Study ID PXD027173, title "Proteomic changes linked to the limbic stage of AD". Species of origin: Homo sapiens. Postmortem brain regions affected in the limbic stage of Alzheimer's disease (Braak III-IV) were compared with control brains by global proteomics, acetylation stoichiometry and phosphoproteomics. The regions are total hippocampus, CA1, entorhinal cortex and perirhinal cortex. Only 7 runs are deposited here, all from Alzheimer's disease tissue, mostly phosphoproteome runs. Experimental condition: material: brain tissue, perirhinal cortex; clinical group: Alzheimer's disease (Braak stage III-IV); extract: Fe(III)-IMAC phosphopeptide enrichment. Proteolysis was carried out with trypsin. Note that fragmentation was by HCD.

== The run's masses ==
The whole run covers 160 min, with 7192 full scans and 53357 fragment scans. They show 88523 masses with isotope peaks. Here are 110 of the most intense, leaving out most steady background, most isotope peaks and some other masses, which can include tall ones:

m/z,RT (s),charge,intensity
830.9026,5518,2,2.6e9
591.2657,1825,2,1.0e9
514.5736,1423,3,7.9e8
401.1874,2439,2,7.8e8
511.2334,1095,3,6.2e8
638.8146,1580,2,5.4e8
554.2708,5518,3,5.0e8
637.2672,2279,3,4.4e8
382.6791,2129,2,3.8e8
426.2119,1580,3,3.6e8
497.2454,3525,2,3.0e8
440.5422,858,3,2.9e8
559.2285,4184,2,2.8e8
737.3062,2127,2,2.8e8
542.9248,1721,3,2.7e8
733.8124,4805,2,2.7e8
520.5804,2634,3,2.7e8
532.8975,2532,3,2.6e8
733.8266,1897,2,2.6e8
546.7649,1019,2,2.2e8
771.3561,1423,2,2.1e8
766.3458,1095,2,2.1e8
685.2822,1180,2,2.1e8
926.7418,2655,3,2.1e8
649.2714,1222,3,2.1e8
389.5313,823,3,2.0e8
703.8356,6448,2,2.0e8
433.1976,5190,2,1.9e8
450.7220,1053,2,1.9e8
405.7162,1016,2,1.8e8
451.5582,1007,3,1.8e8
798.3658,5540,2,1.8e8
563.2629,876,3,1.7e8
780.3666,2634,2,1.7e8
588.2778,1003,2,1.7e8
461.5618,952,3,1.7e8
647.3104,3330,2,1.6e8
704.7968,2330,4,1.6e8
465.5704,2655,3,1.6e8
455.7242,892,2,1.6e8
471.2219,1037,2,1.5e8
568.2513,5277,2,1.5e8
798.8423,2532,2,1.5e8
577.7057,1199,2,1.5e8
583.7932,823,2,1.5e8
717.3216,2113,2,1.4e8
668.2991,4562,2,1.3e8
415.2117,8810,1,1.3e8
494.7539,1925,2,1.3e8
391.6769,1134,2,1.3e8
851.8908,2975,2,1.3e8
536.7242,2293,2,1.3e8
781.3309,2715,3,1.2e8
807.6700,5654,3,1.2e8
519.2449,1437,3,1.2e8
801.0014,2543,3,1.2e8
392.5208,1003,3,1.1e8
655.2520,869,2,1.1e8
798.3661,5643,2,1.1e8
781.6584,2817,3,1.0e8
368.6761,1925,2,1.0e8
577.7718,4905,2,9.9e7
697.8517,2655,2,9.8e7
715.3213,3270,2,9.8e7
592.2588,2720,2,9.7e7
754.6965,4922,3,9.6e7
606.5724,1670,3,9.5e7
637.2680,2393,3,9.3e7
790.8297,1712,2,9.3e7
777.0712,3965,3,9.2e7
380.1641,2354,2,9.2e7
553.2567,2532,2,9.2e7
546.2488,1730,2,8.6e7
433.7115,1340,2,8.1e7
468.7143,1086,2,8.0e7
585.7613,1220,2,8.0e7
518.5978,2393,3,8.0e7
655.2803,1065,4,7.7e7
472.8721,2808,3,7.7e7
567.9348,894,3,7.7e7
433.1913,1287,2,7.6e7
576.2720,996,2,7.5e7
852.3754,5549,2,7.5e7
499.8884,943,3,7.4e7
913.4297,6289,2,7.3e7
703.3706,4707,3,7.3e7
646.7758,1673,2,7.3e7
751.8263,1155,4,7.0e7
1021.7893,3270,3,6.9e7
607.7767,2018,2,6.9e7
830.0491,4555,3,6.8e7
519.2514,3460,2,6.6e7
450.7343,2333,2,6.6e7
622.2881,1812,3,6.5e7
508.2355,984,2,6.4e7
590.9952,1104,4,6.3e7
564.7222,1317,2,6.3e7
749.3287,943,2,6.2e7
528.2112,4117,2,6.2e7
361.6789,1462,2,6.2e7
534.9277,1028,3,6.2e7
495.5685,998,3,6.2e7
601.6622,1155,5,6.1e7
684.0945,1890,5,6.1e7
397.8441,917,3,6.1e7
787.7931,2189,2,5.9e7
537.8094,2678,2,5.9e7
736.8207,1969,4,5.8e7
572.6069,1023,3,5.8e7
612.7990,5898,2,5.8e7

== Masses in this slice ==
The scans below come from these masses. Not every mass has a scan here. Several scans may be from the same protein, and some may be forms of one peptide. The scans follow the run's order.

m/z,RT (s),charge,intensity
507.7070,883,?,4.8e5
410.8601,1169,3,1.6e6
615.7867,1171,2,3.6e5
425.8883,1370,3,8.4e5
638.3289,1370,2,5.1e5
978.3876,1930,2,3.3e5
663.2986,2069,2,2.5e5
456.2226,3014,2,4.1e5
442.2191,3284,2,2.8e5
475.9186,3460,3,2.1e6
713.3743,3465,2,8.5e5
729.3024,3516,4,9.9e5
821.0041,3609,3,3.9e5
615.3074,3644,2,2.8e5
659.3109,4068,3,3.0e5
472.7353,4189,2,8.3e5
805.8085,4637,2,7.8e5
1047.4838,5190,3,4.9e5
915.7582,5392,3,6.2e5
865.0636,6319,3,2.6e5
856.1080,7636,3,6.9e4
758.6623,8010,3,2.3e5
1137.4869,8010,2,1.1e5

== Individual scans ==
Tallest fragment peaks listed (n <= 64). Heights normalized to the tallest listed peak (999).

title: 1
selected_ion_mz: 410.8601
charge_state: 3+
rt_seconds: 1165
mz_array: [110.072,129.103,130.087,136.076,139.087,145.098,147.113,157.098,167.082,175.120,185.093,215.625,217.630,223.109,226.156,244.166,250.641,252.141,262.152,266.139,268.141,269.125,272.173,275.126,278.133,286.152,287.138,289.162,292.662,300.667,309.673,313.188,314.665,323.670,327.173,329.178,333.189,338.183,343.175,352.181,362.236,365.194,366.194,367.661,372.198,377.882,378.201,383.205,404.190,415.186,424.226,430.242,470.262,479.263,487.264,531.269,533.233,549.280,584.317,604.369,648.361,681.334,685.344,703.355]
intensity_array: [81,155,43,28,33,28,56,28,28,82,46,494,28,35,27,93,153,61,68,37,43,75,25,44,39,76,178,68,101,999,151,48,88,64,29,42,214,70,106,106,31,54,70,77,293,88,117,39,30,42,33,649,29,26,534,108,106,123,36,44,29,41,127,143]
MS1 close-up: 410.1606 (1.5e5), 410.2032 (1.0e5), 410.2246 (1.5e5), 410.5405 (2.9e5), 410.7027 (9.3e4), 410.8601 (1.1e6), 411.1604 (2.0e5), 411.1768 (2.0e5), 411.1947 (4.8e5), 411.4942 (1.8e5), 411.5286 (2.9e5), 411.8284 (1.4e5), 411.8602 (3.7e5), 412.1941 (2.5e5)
What each peak is: 175.120 [y1 +R], 262.152 [y2 +S], 333.189 [y3 +A], 430.242 [y4 +P], 215.625 [y4^2+], 487.264 [y5 +G], 584.317 [y6 +P], 292.662 [y6^2+], 286.152 [b2 +ER], 383.205 [b3 +P], 327.173 [y7-98^2+], 424.226 [y9-98^2+], 268.141 [b2-18], 269.125 [b2-17], 365.194 [b3-18], 549.280 [b5-98], 323.670 [b6-98^2+], 703.355 [b7-98], 352.181 [b7-98^2+], 378.201 [p-98^3+]
Sequence: ERPPS(+79.97)PGPASR (prob. 99%)

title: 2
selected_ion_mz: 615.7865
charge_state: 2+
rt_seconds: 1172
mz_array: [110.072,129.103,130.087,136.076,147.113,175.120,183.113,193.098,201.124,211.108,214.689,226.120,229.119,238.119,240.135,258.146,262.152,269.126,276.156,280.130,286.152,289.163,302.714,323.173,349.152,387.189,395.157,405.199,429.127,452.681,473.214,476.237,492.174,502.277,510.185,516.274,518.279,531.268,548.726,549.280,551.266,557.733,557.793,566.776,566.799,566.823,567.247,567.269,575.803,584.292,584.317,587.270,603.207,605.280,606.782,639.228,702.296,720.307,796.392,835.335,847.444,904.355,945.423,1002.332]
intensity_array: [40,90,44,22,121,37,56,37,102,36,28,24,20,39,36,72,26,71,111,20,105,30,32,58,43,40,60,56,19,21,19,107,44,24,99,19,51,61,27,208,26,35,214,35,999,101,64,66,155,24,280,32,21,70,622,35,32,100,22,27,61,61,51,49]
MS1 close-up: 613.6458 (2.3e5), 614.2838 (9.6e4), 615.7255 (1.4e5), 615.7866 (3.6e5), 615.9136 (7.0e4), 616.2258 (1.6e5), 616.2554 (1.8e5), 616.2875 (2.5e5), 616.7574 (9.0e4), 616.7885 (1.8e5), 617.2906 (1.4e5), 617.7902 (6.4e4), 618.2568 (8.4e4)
Same neutral mass as scan 1, at another charge and at about the same time. Shared peaks include scan 1's b2, y1, y2 and y6.
What each peak is: 175.120 [y1 +R], 262.152 [y2 +S], 584.317 [y6], 945.423 [y9 +PPS(+79.97)], 473.214 [y9^2+], 551.266 [y10^2+ +R], 286.152 [b2 +ER], 847.444 [y9-98], 502.277 [y10-98^2+], 269.126 [b2-17], 549.280 [b5-98], 566.799 [p-98^2+], 606.782 [p-18^2+], 226.120 [internal-GPA], 323.173 [internal-PGPA]
Sequence: ERPPS(+79.97)PGPASR (prob. 98%)

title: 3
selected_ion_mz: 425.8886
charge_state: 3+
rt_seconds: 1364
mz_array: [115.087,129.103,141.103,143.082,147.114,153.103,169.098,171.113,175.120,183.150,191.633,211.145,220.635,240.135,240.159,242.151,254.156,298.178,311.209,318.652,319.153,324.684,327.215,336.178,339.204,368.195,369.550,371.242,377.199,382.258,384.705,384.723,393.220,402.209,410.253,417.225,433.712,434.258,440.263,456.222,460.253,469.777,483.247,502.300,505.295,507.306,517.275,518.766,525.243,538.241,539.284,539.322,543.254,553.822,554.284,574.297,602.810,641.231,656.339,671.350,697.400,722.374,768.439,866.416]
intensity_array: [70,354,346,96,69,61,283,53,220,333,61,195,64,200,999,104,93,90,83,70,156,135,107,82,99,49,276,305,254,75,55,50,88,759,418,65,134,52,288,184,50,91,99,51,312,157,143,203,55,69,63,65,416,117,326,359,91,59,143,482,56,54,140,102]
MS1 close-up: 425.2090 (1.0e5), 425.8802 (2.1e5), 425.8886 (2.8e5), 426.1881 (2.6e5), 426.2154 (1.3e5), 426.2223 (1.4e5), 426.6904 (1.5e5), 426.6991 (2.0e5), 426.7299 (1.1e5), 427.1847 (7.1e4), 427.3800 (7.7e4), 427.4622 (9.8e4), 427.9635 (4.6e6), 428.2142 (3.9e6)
What each peak is: 175.120 [y1 +R], 371.242 [y3 +PV], 538.241 [y4 +S(+79.97)], 866.416 [y7 +AEK], 433.712 [y7^2+], 483.247 [y8^2+ +V], 518.766 [y9^2+ +A], 554.284 [y10^2+ +A], 602.810 [y11^2+ +P], 402.209 [y11^3+], 169.098 [b2 +AP], 240.135 [b3 +A], 440.263 [y4-98], 220.635 [y4-98^2+], 697.400 [y6-98], 768.439 [y7-98], 384.723 [y7-98^2+], 434.258 [y8-98^2+], 469.777 [y9-98^2+], 505.295 [y10-98^2+], 553.822 [y11-98^2+], 141.103 [a2], 242.151 [internal-AAV], 339.204 [internal-PAAV], 539.284 [internal-PAAVAE]
Sequence: APAAVAEKS(+79.97)PVR (prob. 99%)

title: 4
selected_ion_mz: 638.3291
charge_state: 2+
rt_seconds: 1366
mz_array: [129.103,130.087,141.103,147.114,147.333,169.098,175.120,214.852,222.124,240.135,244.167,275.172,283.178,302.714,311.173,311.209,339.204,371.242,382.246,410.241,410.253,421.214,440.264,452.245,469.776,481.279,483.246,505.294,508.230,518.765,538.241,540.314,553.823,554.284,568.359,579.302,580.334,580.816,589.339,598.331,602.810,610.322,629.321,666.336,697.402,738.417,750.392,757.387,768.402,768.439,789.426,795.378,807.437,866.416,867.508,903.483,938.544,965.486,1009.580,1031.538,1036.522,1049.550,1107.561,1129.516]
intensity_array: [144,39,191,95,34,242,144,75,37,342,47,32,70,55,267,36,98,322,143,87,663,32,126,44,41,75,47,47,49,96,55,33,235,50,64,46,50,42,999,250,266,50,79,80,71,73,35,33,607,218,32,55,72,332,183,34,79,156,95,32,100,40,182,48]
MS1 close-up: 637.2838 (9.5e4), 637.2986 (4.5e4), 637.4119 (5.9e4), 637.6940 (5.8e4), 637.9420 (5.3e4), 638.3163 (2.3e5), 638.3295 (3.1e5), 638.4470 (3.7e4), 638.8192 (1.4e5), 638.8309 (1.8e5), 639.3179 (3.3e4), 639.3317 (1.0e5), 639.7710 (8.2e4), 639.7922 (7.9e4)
The same neutral mass as scan 3, in a different charge state and at about the same time. Shared peaks include scan 3's y1, y3, y4, y7, y8^2+, y9^2+, y10^2+ and y11^2+.
What each peak is: 175.120 [y1 +R], 371.242 [y3 +PV], 538.241 [y4 +S(+79.97)], 666.336 [y5 +K], 795.378 [y6 +E], 866.416 [y7 +A], 965.486 [y8 +V], 483.246 [y8^2+], 1036.522 [y9 +A], 518.765 [y9^2+], 1107.561 [y10 +A], 554.284 [y10^2+], 602.810 [y11^2+ +P], 169.098 [b2 +AP], 240.135 [b3 +A], 311.173 [b4 +A], 410.241 [b5 +V], 481.279 [b6 +A], 610.322 [b7 +E], 738.417 [b8 +K], 440.264 [y4-98], 568.359 [y5-98], 697.402 [y6-98], 768.439 [y7-98], 867.508 [y8-98], 938.544 [y9-98], 469.776 [y9-98^2+], 1009.580 [y10-98], 505.294 [y10-98^2+], 553.823 [y11-98^2+], 222.124 [b3-18], 807.437 [b9-98], 141.103 [a2], 283.178 [a4], 382.246 [a5], 589.339 [p-98^2+], 629.321 [p-18^2+], 339.204 [internal-PAAV]
Sequence: APAAVAEKS(+79.97)PVR (prob. 99%)

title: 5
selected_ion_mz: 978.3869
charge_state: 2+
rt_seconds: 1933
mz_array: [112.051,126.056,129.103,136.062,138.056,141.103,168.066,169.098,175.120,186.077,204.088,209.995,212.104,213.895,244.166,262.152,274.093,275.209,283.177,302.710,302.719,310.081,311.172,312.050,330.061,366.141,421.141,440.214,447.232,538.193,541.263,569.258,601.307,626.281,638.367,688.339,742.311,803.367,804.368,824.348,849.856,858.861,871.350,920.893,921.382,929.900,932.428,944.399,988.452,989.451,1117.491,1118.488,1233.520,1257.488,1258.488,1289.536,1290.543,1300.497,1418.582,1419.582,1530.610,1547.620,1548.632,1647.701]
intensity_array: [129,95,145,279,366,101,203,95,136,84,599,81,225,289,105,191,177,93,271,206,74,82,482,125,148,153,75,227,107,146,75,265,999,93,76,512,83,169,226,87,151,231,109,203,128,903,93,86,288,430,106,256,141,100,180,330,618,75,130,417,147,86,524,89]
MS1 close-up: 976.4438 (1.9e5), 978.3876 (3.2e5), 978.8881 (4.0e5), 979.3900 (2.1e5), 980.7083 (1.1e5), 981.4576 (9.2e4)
What each peak is: 175.120 [y1 +R], 262.152 [y2 +S], 447.232 [y4 +GQ], 601.307 [y6 +PG], 688.339 [y7 +S], 803.367 [y8 +D], 988.452 [y10 +GQ], 1117.491 [y11 +E], 1289.536 [y13 +GD], 1418.582 [y14 +E], 1547.620 [y15 +E], 310.081 [b3 +AAS(+79.97)], 538.193 [b5 +VE], 1530.610 [y15-17], 212.104 [b3-98], 311.172 [b4-98], 440.214 [b5-98], 569.258 [b6-98], 626.281 [b7-98], 1257.488 [b13-98]
Sequence: AAS(+79.97)VEEGDEGQDSPGGQSR (prob. 99%)

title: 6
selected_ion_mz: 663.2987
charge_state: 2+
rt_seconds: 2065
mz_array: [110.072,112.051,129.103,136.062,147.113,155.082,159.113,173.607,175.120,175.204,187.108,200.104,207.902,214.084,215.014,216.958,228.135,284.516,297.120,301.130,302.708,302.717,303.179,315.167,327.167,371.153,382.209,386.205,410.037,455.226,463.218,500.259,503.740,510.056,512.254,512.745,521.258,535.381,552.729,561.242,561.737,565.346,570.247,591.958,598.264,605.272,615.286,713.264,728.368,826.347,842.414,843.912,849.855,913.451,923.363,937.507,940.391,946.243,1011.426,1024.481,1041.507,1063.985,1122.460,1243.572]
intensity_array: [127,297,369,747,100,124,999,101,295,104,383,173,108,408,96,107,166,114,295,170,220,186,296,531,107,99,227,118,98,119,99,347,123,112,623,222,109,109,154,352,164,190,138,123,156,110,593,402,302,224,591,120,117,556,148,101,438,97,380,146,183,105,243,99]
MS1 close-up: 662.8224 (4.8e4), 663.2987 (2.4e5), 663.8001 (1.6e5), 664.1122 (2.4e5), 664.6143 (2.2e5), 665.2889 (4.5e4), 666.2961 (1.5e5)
What each peak is: 175.120 [y1 +R], 303.179 [y2 +Q], 713.264 [y5 +DQS(+79.97)], 826.347 [y6 +L], 940.391 [y7 +N], 1011.426 [y8 +A], 570.247 [y9^2+ +Q], 187.108 [b2 +SV], 315.167 [b3 +Q], 386.205 [b4 +A], 500.259 [y4-98], 615.286 [y5-98], 842.414 [y7-98], 923.363 [y7-17], 913.451 [y8-98], 1041.507 [y9-98], 1122.460 [y9-17], 521.258 [y9-98^2+], 561.242 [y9-18^2+], 561.737 [y9-17^2+], 159.113 [a2], 200.104 [internal-QA], 228.135 [internal-VQ]
Sequence: SVQANLDQS(+79.97)QR (prob. 99%)

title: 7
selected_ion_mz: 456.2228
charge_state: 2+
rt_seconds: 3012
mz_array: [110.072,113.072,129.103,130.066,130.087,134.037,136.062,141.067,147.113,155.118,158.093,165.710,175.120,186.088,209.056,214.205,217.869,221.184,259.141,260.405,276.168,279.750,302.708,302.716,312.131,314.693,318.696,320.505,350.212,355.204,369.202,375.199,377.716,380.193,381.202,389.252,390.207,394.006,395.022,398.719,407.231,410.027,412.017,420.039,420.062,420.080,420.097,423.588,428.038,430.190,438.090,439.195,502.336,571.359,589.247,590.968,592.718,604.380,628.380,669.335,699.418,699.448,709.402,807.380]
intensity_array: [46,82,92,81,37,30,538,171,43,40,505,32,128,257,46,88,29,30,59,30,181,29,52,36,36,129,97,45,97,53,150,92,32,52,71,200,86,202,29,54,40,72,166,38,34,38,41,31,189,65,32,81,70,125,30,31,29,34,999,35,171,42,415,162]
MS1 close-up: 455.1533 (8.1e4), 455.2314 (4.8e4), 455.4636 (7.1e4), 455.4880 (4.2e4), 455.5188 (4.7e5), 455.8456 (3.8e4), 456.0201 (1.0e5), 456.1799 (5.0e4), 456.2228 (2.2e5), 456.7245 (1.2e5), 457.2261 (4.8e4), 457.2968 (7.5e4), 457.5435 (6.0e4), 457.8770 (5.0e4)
What each peak is: 175.120 [y1 +R], 276.168 [y2 +T], 389.252 [y3 +L], 502.336 [y4 +L], 669.335 [y5 +S(+79.97)], 186.088 [b2 +NA], 259.141 [y2-17], 571.359 [y5-98], 628.380 [y6-98], 314.693 [y6-98^2+], 699.418 [y7-98], 350.212 [y7-98^2+], 312.131 [b4-98], 158.093 [a2], 407.231 [p-98^2+]
Sequence: NAGS(+79.97)LLTR (prob. 99%)

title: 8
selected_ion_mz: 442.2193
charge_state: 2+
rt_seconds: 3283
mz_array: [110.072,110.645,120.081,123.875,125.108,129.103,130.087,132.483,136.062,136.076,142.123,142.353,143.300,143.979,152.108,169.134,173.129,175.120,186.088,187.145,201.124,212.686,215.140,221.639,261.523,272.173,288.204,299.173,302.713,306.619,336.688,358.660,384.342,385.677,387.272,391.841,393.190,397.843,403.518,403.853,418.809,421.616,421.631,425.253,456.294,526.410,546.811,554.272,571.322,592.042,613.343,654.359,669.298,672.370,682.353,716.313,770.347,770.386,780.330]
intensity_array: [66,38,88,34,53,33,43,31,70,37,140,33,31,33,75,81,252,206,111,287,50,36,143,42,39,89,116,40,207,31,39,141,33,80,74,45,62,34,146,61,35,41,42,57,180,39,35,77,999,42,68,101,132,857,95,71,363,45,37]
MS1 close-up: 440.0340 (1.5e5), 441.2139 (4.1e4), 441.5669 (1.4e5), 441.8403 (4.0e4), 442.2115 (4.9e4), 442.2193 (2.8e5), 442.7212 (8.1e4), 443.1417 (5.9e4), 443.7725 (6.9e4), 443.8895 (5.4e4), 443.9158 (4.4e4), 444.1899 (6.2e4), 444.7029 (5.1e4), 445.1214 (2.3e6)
What each peak is: 175.120 [y1 +R], 288.204 [y2 +L], 387.272 [y3 +V], 554.272 [y4 +S(+79.97)], 669.298 [y5 +D], 770.347 [y6 +T], 385.677 [y6^2+], 215.140 [b2 +LT], 456.294 [y4-98], 571.322 [y5-98], 672.370 [y6-98], 336.688 [y6-98^2+], 187.145 [a2]
Sequence: LTDS(+79.97)VLR (prob. 99%)

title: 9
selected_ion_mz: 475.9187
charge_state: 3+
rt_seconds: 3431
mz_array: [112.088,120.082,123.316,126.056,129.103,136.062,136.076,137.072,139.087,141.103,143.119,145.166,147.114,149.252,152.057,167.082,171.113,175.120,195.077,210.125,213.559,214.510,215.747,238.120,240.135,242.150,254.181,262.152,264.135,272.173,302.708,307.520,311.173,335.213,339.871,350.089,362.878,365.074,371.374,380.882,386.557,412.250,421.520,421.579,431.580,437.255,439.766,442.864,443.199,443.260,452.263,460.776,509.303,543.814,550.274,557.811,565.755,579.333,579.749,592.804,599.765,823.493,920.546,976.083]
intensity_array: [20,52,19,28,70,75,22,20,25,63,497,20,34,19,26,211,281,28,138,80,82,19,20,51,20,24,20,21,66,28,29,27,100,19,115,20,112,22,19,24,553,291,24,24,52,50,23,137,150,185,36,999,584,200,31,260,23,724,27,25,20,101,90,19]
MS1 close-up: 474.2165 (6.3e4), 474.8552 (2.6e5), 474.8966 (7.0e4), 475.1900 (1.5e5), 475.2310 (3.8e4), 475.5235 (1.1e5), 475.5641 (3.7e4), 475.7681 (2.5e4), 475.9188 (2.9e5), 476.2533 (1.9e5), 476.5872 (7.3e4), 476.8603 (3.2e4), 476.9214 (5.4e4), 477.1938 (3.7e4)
What each peak is: 175.120 [y1 +R], 272.173 [y2 +P], 335.213 [y6^2+], 823.493 [y8 +PG], 412.250 [y8^2+], 920.546 [y9 +P], 460.776 [y9^2+], 509.303 [y10^2+ +P], 592.804 [y11^2+ +S(+79.97)], 171.113 [b2 +GL], 242.150 [b3 +A], 452.263 [y9-17^2+], 543.814 [y11-98^2+], 579.333 [y12-98^2+], 311.173 [b4-98], 143.119 [a2], 443.260 [p-98^3+], 112.088 [immonium R-17]
Sequence: GLAS(+79.97)PPPGGALRPR (prob. 99%)

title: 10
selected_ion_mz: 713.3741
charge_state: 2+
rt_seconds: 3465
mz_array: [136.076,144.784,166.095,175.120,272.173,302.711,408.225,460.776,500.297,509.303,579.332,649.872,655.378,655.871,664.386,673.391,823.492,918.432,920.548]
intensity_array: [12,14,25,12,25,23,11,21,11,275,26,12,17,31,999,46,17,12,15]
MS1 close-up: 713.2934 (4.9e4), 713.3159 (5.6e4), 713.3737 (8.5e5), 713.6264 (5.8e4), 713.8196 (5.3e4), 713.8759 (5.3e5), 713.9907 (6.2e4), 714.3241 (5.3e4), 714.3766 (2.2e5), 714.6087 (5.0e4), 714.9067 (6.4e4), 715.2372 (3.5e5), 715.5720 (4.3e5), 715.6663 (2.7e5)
Same neutral mass as scan 9, in a different charge state. The peaks in common include that scan's y1, y2, y8, y9, y9^2+ and y10^2+.
What each peak is: 175.120 [y1 +R], 272.173 [y2 +P], 823.492 [y8], 920.548 [y9 +P], 460.776 [y9^2+], 509.303 [y10^2+ +P], 579.332 [y12-98^2+], 408.225 [b5-98], 664.386 [p-98^2+]
Sequence: GLAS(+79.97)PPPGGALRPR (prob. 90%)

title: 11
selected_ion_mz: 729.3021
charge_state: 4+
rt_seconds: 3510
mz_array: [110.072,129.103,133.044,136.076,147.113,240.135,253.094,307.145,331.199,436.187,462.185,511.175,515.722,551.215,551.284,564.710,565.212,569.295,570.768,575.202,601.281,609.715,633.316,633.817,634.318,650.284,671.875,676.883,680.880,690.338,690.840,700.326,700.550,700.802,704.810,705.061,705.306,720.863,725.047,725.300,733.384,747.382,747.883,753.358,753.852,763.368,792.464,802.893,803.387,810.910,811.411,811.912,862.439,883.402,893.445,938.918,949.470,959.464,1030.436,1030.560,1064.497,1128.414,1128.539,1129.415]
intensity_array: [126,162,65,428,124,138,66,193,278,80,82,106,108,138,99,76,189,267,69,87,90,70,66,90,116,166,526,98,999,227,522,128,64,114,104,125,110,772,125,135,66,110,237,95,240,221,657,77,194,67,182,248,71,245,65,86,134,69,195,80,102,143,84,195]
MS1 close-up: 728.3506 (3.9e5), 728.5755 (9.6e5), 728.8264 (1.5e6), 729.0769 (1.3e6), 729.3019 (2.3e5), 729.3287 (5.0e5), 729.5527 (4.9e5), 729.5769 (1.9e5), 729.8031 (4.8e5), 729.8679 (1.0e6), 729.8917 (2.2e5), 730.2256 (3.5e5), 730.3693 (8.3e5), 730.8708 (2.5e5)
What each peak is: nothing assigned
Sequence: not identified

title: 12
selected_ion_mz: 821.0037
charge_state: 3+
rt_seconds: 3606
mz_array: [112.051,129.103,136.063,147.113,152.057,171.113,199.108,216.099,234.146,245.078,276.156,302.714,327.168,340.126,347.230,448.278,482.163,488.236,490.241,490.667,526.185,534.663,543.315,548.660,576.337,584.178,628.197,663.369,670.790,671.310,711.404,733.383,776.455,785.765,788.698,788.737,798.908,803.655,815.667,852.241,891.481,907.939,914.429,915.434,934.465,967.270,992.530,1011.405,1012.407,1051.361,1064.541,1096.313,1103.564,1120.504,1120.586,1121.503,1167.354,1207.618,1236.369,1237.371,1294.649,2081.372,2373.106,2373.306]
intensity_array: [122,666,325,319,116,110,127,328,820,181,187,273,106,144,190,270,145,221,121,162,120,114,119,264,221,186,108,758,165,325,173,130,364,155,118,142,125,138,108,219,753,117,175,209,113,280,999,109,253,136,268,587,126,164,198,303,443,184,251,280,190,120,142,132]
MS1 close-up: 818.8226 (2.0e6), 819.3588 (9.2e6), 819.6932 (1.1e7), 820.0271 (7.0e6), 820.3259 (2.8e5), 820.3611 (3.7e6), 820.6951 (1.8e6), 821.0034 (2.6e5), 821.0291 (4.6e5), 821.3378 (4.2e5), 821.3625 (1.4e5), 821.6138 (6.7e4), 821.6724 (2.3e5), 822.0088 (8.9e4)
What each peak is: 147.113 [y1 +K], 234.146 [y2 +S], 347.230 [y3 +I], 448.278 [y4 +T], 576.337 [y5 +Q], 663.369 [y6 +S], 776.455 [y7 +L], 891.481 [y8 +D], 992.530 [y9 +T], 1120.586 [y10 +Q], 1207.618 [y11 +S], 1294.649 [y12 +S], 340.126 [b3 +DSH], 852.241 [b7], 967.270 [b8 +D], 1096.313 [b9 +E], 548.660 [b9^2+], 1167.354 [b10 +A], 584.178 [b10^2+], 785.765 [b14^2+], 129.103 [y1-18], 1103.564 [y10-17], 1236.369 [b11-18], 216.099 [internal-SQ], 245.078 [internal-ED], 1237.371 [b11-18 13C]
Sequence: DSHS(+79.97)SEEDEASSQTDLSQTISK (prob. 50%); DSHSS(+79.97)EEDEASSQTDLSQTISK (prob. 45%)
The doubt is over which residue is modified.

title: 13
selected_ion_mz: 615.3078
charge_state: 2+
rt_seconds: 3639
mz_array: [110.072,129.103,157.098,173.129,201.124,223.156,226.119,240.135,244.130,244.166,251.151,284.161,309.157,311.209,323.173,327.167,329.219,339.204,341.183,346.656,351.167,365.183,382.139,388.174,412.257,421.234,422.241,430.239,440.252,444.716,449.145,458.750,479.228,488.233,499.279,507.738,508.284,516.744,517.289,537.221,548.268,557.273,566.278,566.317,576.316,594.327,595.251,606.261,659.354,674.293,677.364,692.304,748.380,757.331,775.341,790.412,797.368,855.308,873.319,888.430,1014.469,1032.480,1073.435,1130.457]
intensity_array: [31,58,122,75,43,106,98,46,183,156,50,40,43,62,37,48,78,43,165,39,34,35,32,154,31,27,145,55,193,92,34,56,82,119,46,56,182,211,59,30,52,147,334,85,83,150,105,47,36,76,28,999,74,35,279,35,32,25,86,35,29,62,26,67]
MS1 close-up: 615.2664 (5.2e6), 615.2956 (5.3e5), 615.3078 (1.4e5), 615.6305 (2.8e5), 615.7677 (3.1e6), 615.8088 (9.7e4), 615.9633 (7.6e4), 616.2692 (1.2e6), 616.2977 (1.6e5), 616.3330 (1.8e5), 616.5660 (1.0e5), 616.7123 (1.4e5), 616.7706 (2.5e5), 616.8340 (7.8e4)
What each peak is: nothing assigned
Sequence: none found

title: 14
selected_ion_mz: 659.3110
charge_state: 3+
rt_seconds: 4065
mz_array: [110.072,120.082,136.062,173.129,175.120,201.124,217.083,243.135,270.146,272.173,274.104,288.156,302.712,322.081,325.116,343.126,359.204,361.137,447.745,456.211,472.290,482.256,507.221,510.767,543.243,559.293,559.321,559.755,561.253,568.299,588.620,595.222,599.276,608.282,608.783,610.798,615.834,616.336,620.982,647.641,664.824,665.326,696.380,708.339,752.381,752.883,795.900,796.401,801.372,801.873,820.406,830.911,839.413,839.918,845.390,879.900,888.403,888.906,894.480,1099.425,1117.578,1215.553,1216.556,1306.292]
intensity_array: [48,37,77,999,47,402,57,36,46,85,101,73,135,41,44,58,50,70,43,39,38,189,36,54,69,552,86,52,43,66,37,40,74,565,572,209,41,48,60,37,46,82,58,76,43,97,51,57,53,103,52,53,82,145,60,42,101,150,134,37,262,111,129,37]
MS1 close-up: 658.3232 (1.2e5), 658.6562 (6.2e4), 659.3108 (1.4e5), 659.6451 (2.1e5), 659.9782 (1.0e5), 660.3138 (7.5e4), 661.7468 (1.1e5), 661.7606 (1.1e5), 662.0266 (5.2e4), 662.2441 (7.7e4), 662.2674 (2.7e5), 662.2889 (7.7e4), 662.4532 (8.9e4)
What each peak is: 175.120 [y1 +R], 272.173 [y2 +P], 359.204 [y3 +S], 472.290 [y4 +L], 559.321 [y5 +S], 696.380 [y6 +H], 894.480 [y8 +PT], 447.745 [y8^2+], 559.755 [y10^2+ +GS(+79.97)], 1215.553 [y11 +P], 608.282 [y11^2+], 664.824 [y12^2+ +L], 708.339 [y13^2+ +S], 801.372 [y15^2+ +GE], 888.403 [y17^2+ +SS], 201.124 [b2 +SL], 288.156 [b3 +S], 561.253 [b6 +SGE], 482.256 [y9-98^2+], 510.767 [y10-98^2+], 1117.578 [y11-98], 559.293 [y11-98^2+], 599.276 [y11-18^2+], 615.834 [y12-98^2+], 752.381 [y15-98^2+], 795.900 [y16-98^2+], 839.413 [y17-98^2+], 270.146 [b3-18], 543.243 [b6-18], 173.129 [a2], 217.083 [internal-ES], 274.104 [internal-SGE], 322.081 [internal-PGS(+79.97)], 361.137 [internal-SSGE], 110.072 [immonium H], 608.783 [y11^2+ 13C], 616.336 [y12-98^2+ 13C], 796.401 [y16-98^2+ 13C], 839.918 [y17-98^2+ 13C], 888.906 [y17^2+ 13C], 1216.556 [y11 13C]
Sequence: SLSSGESLPGS(+79.97)PTHSLSPR (prob. 99%)

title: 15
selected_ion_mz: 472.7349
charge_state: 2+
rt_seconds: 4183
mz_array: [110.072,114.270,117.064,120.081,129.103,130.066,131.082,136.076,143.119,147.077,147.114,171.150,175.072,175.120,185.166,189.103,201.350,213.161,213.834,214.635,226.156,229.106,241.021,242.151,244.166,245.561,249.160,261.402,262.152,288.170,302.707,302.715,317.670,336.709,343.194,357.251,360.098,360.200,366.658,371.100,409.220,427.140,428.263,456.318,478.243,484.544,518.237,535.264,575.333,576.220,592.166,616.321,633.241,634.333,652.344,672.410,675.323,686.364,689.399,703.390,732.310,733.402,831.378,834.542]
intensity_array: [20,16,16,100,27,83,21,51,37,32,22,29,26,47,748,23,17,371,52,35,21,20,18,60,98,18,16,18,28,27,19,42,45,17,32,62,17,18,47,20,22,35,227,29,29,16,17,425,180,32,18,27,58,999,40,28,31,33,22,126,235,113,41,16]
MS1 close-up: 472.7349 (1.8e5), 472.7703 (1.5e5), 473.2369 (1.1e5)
What each peak is: 175.120 [y1 +R], 262.152 [y2 +S], 409.220 [y3 +F], 576.220 [y4 +S(+79.97)], 633.241 [y5 +G], 732.310 [y6 +V], 366.658 [y6^2+], 831.378 [y7 +V], 213.161 [b2 +LV], 478.243 [y4-98], 535.264 [y5-98], 634.333 [y6-98], 317.670 [y6-98^2+], 733.402 [y7-98], 518.237 [b5-18], 185.166 [a2], 120.081 [immonium F]
Sequence: LVVGS(+79.97)FSR (prob. 99%)

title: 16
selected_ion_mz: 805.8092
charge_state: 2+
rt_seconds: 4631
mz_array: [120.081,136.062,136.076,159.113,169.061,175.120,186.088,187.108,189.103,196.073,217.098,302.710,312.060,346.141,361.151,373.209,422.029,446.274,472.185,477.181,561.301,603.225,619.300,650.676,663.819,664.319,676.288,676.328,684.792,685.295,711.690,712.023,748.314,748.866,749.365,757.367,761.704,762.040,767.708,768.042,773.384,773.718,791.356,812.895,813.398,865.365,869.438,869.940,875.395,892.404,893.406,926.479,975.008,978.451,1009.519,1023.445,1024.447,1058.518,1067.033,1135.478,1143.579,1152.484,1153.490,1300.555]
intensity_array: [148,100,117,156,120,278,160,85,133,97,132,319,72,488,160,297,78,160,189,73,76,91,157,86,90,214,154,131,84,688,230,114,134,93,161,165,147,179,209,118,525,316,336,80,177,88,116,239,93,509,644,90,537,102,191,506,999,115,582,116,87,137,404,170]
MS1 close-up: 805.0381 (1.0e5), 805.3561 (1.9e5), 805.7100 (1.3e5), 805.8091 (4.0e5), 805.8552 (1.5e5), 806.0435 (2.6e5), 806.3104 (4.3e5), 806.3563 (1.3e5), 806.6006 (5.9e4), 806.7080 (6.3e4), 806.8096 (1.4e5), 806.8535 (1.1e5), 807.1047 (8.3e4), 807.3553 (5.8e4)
What each peak is: 175.120 [y1 +R], 446.274 [y4 +SAI], 561.301 [y5 +D], 676.328 [y6 +D], 791.356 [y7 +D], 892.404 [y8 +T], 1023.445 [y9 +M], 1152.484 [y10 +E], 312.060 [b3 +GSS(+79.97)], 684.792 [y12-98^2+], 361.151 [b4-98], 120.081 [immonium F]
Sequence: GSS(+79.97)FEMTDDDSAIR (prob. 90%); GS(+79.97)SFEMTDDDSAIR (prob. 5%)
The doubt is over which residue is modified.

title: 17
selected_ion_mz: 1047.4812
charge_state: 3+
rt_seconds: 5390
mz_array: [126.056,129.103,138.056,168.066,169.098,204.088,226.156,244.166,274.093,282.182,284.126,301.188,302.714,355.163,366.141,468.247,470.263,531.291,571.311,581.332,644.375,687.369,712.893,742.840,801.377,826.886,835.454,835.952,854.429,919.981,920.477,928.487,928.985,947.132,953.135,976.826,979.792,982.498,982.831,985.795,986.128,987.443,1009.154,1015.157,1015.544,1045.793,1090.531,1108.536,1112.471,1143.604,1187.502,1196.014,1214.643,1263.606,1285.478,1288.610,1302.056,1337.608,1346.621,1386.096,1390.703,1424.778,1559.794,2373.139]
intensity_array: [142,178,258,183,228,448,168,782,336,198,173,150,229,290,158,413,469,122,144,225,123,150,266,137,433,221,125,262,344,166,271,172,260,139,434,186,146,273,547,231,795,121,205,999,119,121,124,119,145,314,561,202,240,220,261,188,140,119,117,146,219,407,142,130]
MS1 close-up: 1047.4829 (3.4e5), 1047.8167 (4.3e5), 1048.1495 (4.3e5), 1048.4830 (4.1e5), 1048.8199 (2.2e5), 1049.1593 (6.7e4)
What each peak is: nothing assigned
Sequence: no confident match

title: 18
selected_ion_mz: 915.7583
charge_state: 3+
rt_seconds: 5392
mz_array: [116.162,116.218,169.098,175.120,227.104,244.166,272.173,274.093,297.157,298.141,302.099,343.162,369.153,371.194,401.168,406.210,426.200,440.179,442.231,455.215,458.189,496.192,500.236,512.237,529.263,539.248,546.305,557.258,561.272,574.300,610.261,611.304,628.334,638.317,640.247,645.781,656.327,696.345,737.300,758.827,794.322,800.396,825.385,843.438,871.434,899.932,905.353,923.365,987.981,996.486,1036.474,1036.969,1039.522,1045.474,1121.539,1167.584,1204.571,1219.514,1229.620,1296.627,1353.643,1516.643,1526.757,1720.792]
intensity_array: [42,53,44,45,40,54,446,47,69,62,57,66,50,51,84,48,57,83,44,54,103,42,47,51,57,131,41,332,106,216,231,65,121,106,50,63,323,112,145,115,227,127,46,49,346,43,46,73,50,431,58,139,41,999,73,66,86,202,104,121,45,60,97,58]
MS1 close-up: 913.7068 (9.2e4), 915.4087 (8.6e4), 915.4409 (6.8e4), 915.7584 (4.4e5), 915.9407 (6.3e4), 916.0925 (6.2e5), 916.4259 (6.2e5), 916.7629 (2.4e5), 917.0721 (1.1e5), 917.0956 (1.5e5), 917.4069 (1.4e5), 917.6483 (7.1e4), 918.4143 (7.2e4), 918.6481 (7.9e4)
What each peak is: 175.120 [y1 +R], 272.173 [y2 +P], 496.192 [y4 +GS(+79.97)], 640.247 [y6 +GS], 737.300 [y7 +P], 369.153 [y7^2+], 794.322 [y8 +G], 923.365 [y9 +E], 1219.514 [y12 +PAQ], 610.261 [y12^2+], 645.781 [y13^2+ +A], 1516.643 [y15 +PE], 758.827 [y15^2+], 1045.474 [y22^2+], 343.162 [b4], 458.189 [b5 +D], 557.258 [b6 +V], 656.327 [b7 +V], 1229.620 [b14], 1526.757 [b17 +PEA], 696.345 [y8-98], 825.385 [y9-98], 905.353 [y9-18], 1121.539 [y12-98], 561.272 [y12-98^2+], 996.486 [y22-98^2+], 1036.474 [y22-18^2+], 1036.969 [y22-17^2+], 440.179 [b5-18], 539.248 [b6-18], 638.317 [b7-18], 529.263 [a6], 628.334 [a7], 169.098 [internal-PA], 227.104 [internal-PE], 297.157 [internal-PAQ], 298.141 [internal-APE], 302.099 [internal-ADD], 401.168 [internal-VADD], 406.210 [internal-PPGPG], 426.200 [internal-PAQE]
Sequence: GVADDVVPPGPGPAPEAPAQEGPGSGS(+79.97)PR (prob. 98%)

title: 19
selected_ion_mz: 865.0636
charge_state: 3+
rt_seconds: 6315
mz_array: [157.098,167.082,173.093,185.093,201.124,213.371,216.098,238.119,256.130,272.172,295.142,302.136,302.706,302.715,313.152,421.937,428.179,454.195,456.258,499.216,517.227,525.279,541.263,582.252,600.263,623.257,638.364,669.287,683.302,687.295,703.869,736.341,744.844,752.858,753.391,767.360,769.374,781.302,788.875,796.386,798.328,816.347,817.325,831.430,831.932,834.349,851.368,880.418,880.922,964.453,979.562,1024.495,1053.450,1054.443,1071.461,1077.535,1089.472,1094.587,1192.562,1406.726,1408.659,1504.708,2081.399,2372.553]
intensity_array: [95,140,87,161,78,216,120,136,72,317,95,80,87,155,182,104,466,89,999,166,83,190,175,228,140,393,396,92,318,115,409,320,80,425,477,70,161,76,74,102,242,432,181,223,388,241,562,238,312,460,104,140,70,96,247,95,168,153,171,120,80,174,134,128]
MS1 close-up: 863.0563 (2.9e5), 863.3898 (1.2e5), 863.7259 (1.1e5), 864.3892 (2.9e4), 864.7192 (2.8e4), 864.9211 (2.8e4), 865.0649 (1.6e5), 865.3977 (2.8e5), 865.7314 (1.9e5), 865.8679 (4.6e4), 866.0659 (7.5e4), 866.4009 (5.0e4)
What each peak is: 272.172 [y2 +PR], 456.258 [y4 +PS], 623.257 [y5 +S(+79.97)], 736.341 [y6 +L], 851.368 [y7 +D], 964.453 [y8 +L], 1077.535 [y9 +L], 1192.562 [y10 +D], 1504.708 [y13 +PSQ], 752.858 [y13^2+], 880.418 [y16^2+ +PSA], 302.136 [b3 +EAT], 517.227 [b5 +NT], 834.349 [b8 +TSE], 1089.472 [b11 +PSA], 525.279 [y5-98], 638.364 [y6-98], 753.391 [y7-98], 979.562 [y9-98], 1094.587 [y10-98], 1406.726 [y13-98], 703.869 [y13-98^2+], 831.430 [y16-98^2+], 499.216 [b5-18], 600.263 [b6-18], 687.295 [b7-18], 816.347 [b8-18], 817.325 [b8-17], 1071.461 [b11-18], 173.093 [a2], 157.098 [internal-PS-28], 167.082 [internal-PS-18], 185.093 [internal-PS], 216.098 [internal-TN], 238.119 [internal-PSA-18], 256.130 [internal-PSA], 295.142 [internal-PSQ-18], 313.152 [internal-PSQ], 428.179 [internal-PSQD], 541.263 [internal-PSQDL], 831.932 [y16-98^2+ 13C], 880.922 [y16^2+ 13C]
Sequence: EATNTTSEPSAPSQDLLDLS(+79.97)PSPR (prob. 98%)

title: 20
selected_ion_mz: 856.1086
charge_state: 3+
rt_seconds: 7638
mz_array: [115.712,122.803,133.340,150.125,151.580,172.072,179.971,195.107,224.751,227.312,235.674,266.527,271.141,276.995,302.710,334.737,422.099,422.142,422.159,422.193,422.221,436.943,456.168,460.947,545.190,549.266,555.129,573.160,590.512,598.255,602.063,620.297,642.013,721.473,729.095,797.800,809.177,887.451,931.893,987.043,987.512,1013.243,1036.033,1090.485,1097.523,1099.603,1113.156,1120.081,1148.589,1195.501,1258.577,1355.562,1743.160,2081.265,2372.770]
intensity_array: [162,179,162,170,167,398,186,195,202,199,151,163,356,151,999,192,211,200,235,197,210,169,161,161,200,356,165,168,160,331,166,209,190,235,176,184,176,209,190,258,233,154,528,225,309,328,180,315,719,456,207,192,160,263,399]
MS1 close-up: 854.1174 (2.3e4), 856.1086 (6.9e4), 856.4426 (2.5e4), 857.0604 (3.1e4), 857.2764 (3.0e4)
What each peak is: 887.451 [y15^2+], 987.512 [y17^2+ +SL], 1036.033 [y18^2+ +P], 1120.081 [y20^2+ +PA], 1148.589 [y21^2+ +G], 172.072 [b2 +NG], 271.141 [b3 +V], 987.043 [y18-98^2+], 1099.603 [y21-98^2+]
Sequence: NGVGPAPSLSELDLRPPS(+79.97)PINLSR (prob. 40%); NGVGPAPSLSELDLRPPSPINLS(+79.97)R (prob. 40%); NGVGPAPSLS(+79.97)ELDLRPPSPINLSR (prob. 10%)
The doubt is over which residue is modified.

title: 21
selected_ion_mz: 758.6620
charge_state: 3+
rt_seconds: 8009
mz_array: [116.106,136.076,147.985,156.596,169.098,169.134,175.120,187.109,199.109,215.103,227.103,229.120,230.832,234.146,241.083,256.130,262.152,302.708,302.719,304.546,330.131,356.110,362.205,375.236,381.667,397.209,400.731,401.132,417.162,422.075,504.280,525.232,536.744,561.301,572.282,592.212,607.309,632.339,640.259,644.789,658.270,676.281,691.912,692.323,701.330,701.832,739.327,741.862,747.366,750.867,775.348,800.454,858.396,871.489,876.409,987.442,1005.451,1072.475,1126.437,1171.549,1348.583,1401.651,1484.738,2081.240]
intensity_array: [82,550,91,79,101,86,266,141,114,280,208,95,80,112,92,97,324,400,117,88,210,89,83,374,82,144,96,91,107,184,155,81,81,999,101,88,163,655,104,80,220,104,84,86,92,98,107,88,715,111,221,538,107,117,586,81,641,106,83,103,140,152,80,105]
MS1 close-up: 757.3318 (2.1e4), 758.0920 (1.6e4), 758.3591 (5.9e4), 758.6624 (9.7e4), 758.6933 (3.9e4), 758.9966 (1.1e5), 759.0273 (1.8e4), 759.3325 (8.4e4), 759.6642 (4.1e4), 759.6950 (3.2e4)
What each peak is: 175.120 [y1 +R], 262.152 [y2 +S], 375.236 [y3 +L], 504.280 [y4 +E], 561.301 [y5 +G], 632.339 [y6 +A], 747.366 [y7 +D], 876.409 [y8 +E], 1005.451 [y9 +E], 215.103 [b2 +VD], 330.131 [b3 +D], 417.162 [b4 +S], 676.281 [b7 +TGT], 775.348 [b8 +V], 858.396 [y8-18], 987.442 [y9-18], 644.789 [y12-98^2+], 1401.651 [y13-98], 701.330 [y13-98^2+], 750.867 [y14-98^2+], 658.270 [b7-18], 1072.475 [b11-98], 1171.549 [b12-98], 187.109 [a2], 229.120 [internal-VE], 701.832 [y13-98^2+ 13C]
Sequence: VDDSTGTVIS(+79.97)DVEEDAGELSR (prob. 99%)

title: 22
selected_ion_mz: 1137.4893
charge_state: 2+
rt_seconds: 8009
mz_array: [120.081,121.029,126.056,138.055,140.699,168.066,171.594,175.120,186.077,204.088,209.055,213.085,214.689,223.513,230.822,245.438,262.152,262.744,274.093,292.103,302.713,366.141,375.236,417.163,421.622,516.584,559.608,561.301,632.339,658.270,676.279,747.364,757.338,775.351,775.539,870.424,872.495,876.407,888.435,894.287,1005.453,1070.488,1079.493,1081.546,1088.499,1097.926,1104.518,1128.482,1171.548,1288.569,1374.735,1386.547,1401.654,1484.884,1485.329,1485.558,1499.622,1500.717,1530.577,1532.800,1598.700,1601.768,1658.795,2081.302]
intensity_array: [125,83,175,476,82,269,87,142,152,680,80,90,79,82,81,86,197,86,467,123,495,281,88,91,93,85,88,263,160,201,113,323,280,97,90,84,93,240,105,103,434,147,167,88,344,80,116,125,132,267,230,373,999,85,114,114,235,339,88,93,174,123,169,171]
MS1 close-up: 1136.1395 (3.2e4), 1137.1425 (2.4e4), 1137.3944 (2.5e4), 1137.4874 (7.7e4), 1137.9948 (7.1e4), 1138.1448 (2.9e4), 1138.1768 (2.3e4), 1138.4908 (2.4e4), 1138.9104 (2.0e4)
The same neutral mass as scan 21, at another charge and at about the same time. Shared peaks include scan 21's y1, y2, y3, y5, y6, y7, y8 and y9.
What each peak is: 175.120 [y1 +R], 262.152 [y2 +S], 375.236 [y3 +L], 561.301 [y5 +GE], 632.339 [y6 +A], 747.364 [y7 +D], 876.407 [y8 +E], 1005.453 [y9 +E], 1104.518 [y10 +V], 1386.547 [y12 +S(+79.97)D], 1499.622 [y13 +I], 1598.700 [y14 +V], 417.163 [b4], 676.279 [b7 +TGT], 775.351 [b8 +V], 888.435 [b9 +I], 1288.569 [y12-98], 1401.654 [y13-98], 1500.717 [y14-98], 1601.768 [y15-98], 1658.795 [y16-98], 658.270 [b7-18], 757.338 [b8-18], 870.424 [b9-18], 1171.548 [b12-98], 1088.499 [p-98^2+], 1128.482 [p-18^2+]
Sequence: VDDSTGTVIS(+79.97)DVEEDAGELSR (prob. 99%)

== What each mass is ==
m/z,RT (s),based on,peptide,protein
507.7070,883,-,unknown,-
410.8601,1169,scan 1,ERPPS(+79.97)PGPASR,PLCH2 (or a close relative)
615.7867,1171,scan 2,ERPPS(+79.97)PGPASR,PLCH2 (or a close relative)
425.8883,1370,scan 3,APAAVAEKS(+79.97)PVR,PLCH2 (or a close relative)
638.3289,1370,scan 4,APAAVAEKS(+79.97)PVR,PLCH2 (or a close relative)
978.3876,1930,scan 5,AAS(+79.97)VEEGDEGQDSPGGQSR,PLCH2 (or a close relative)
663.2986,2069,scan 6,SVQANLDQS(+79.97)QR,INF2
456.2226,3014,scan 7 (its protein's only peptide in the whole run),NAGS(+79.97)LLTR,ATP6V1C1 (rests on one peptide)
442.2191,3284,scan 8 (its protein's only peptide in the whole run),LTDS(+79.97)VLR,WDR82 (rests on one peptide)
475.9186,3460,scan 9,GLAS(+79.97)PPPGGALRPR,PRRT3
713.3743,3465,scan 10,GLAS(+79.97)PPPGGALRPR,PRRT3
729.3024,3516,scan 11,unknown,-
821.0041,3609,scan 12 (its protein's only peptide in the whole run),DSHS(+79.97)SEEDEASSQTDLSQTISK (site uncertain),TOR1AIP1 (rests on one peptide)
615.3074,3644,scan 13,unknown,-
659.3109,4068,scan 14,SLSSGESLPGS(+79.97)PTHSLSPR,MAST4
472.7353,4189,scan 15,LVVGS(+79.97)FSR,PLCH2 (or a close relative)
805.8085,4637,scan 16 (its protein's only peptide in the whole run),GSS(+79.97)FEMTDDDSAIR (site uncertain),DHX30 (rests on one peptide)
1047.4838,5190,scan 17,unknown,-
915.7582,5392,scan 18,GVADDVVPPGPGPAPEAPAQEGPGSGS(+79.97)PR,PLCH2 (or a close relative)
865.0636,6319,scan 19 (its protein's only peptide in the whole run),EATNTTSEPSAPSQDLLDLS(+79.97)PSPR,TOM1L1 (rests on one peptide)
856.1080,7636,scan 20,NGVGPAPSLSELDLRPPS(+79.97)PINLSR (site uncertain),PRRT3
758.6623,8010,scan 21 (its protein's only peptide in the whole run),VDDSTGTVIS(+79.97)DVEEDAGELSR,SSX2IP (rests on one peptide)
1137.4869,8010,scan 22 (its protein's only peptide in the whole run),VDDSTGTVIS(+79.97)DVEEDAGELSR,SSX2IP (rests on one peptide)

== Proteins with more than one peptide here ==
- Scans 1, 2, 3, 4, 5, 15 and 18: 5 peptides of Isoform 2 of 1-phosphatidylinositol 4,5-bisphosphate phosphodiesterase eta-2 (PLCH2, O75038-2). These scans cover residues 548-555, 566-584, 931-959, 962-973 and 1011-1021 of its 1129 residues. Each could also come from a close relative.
- Scans 9, 10 and 20: 2 peptides of Proline-rich transmembrane protein 3 (PRRT3, Q5FWE3). These scans cover residues 791-814 and 838-851 of its 981 residues.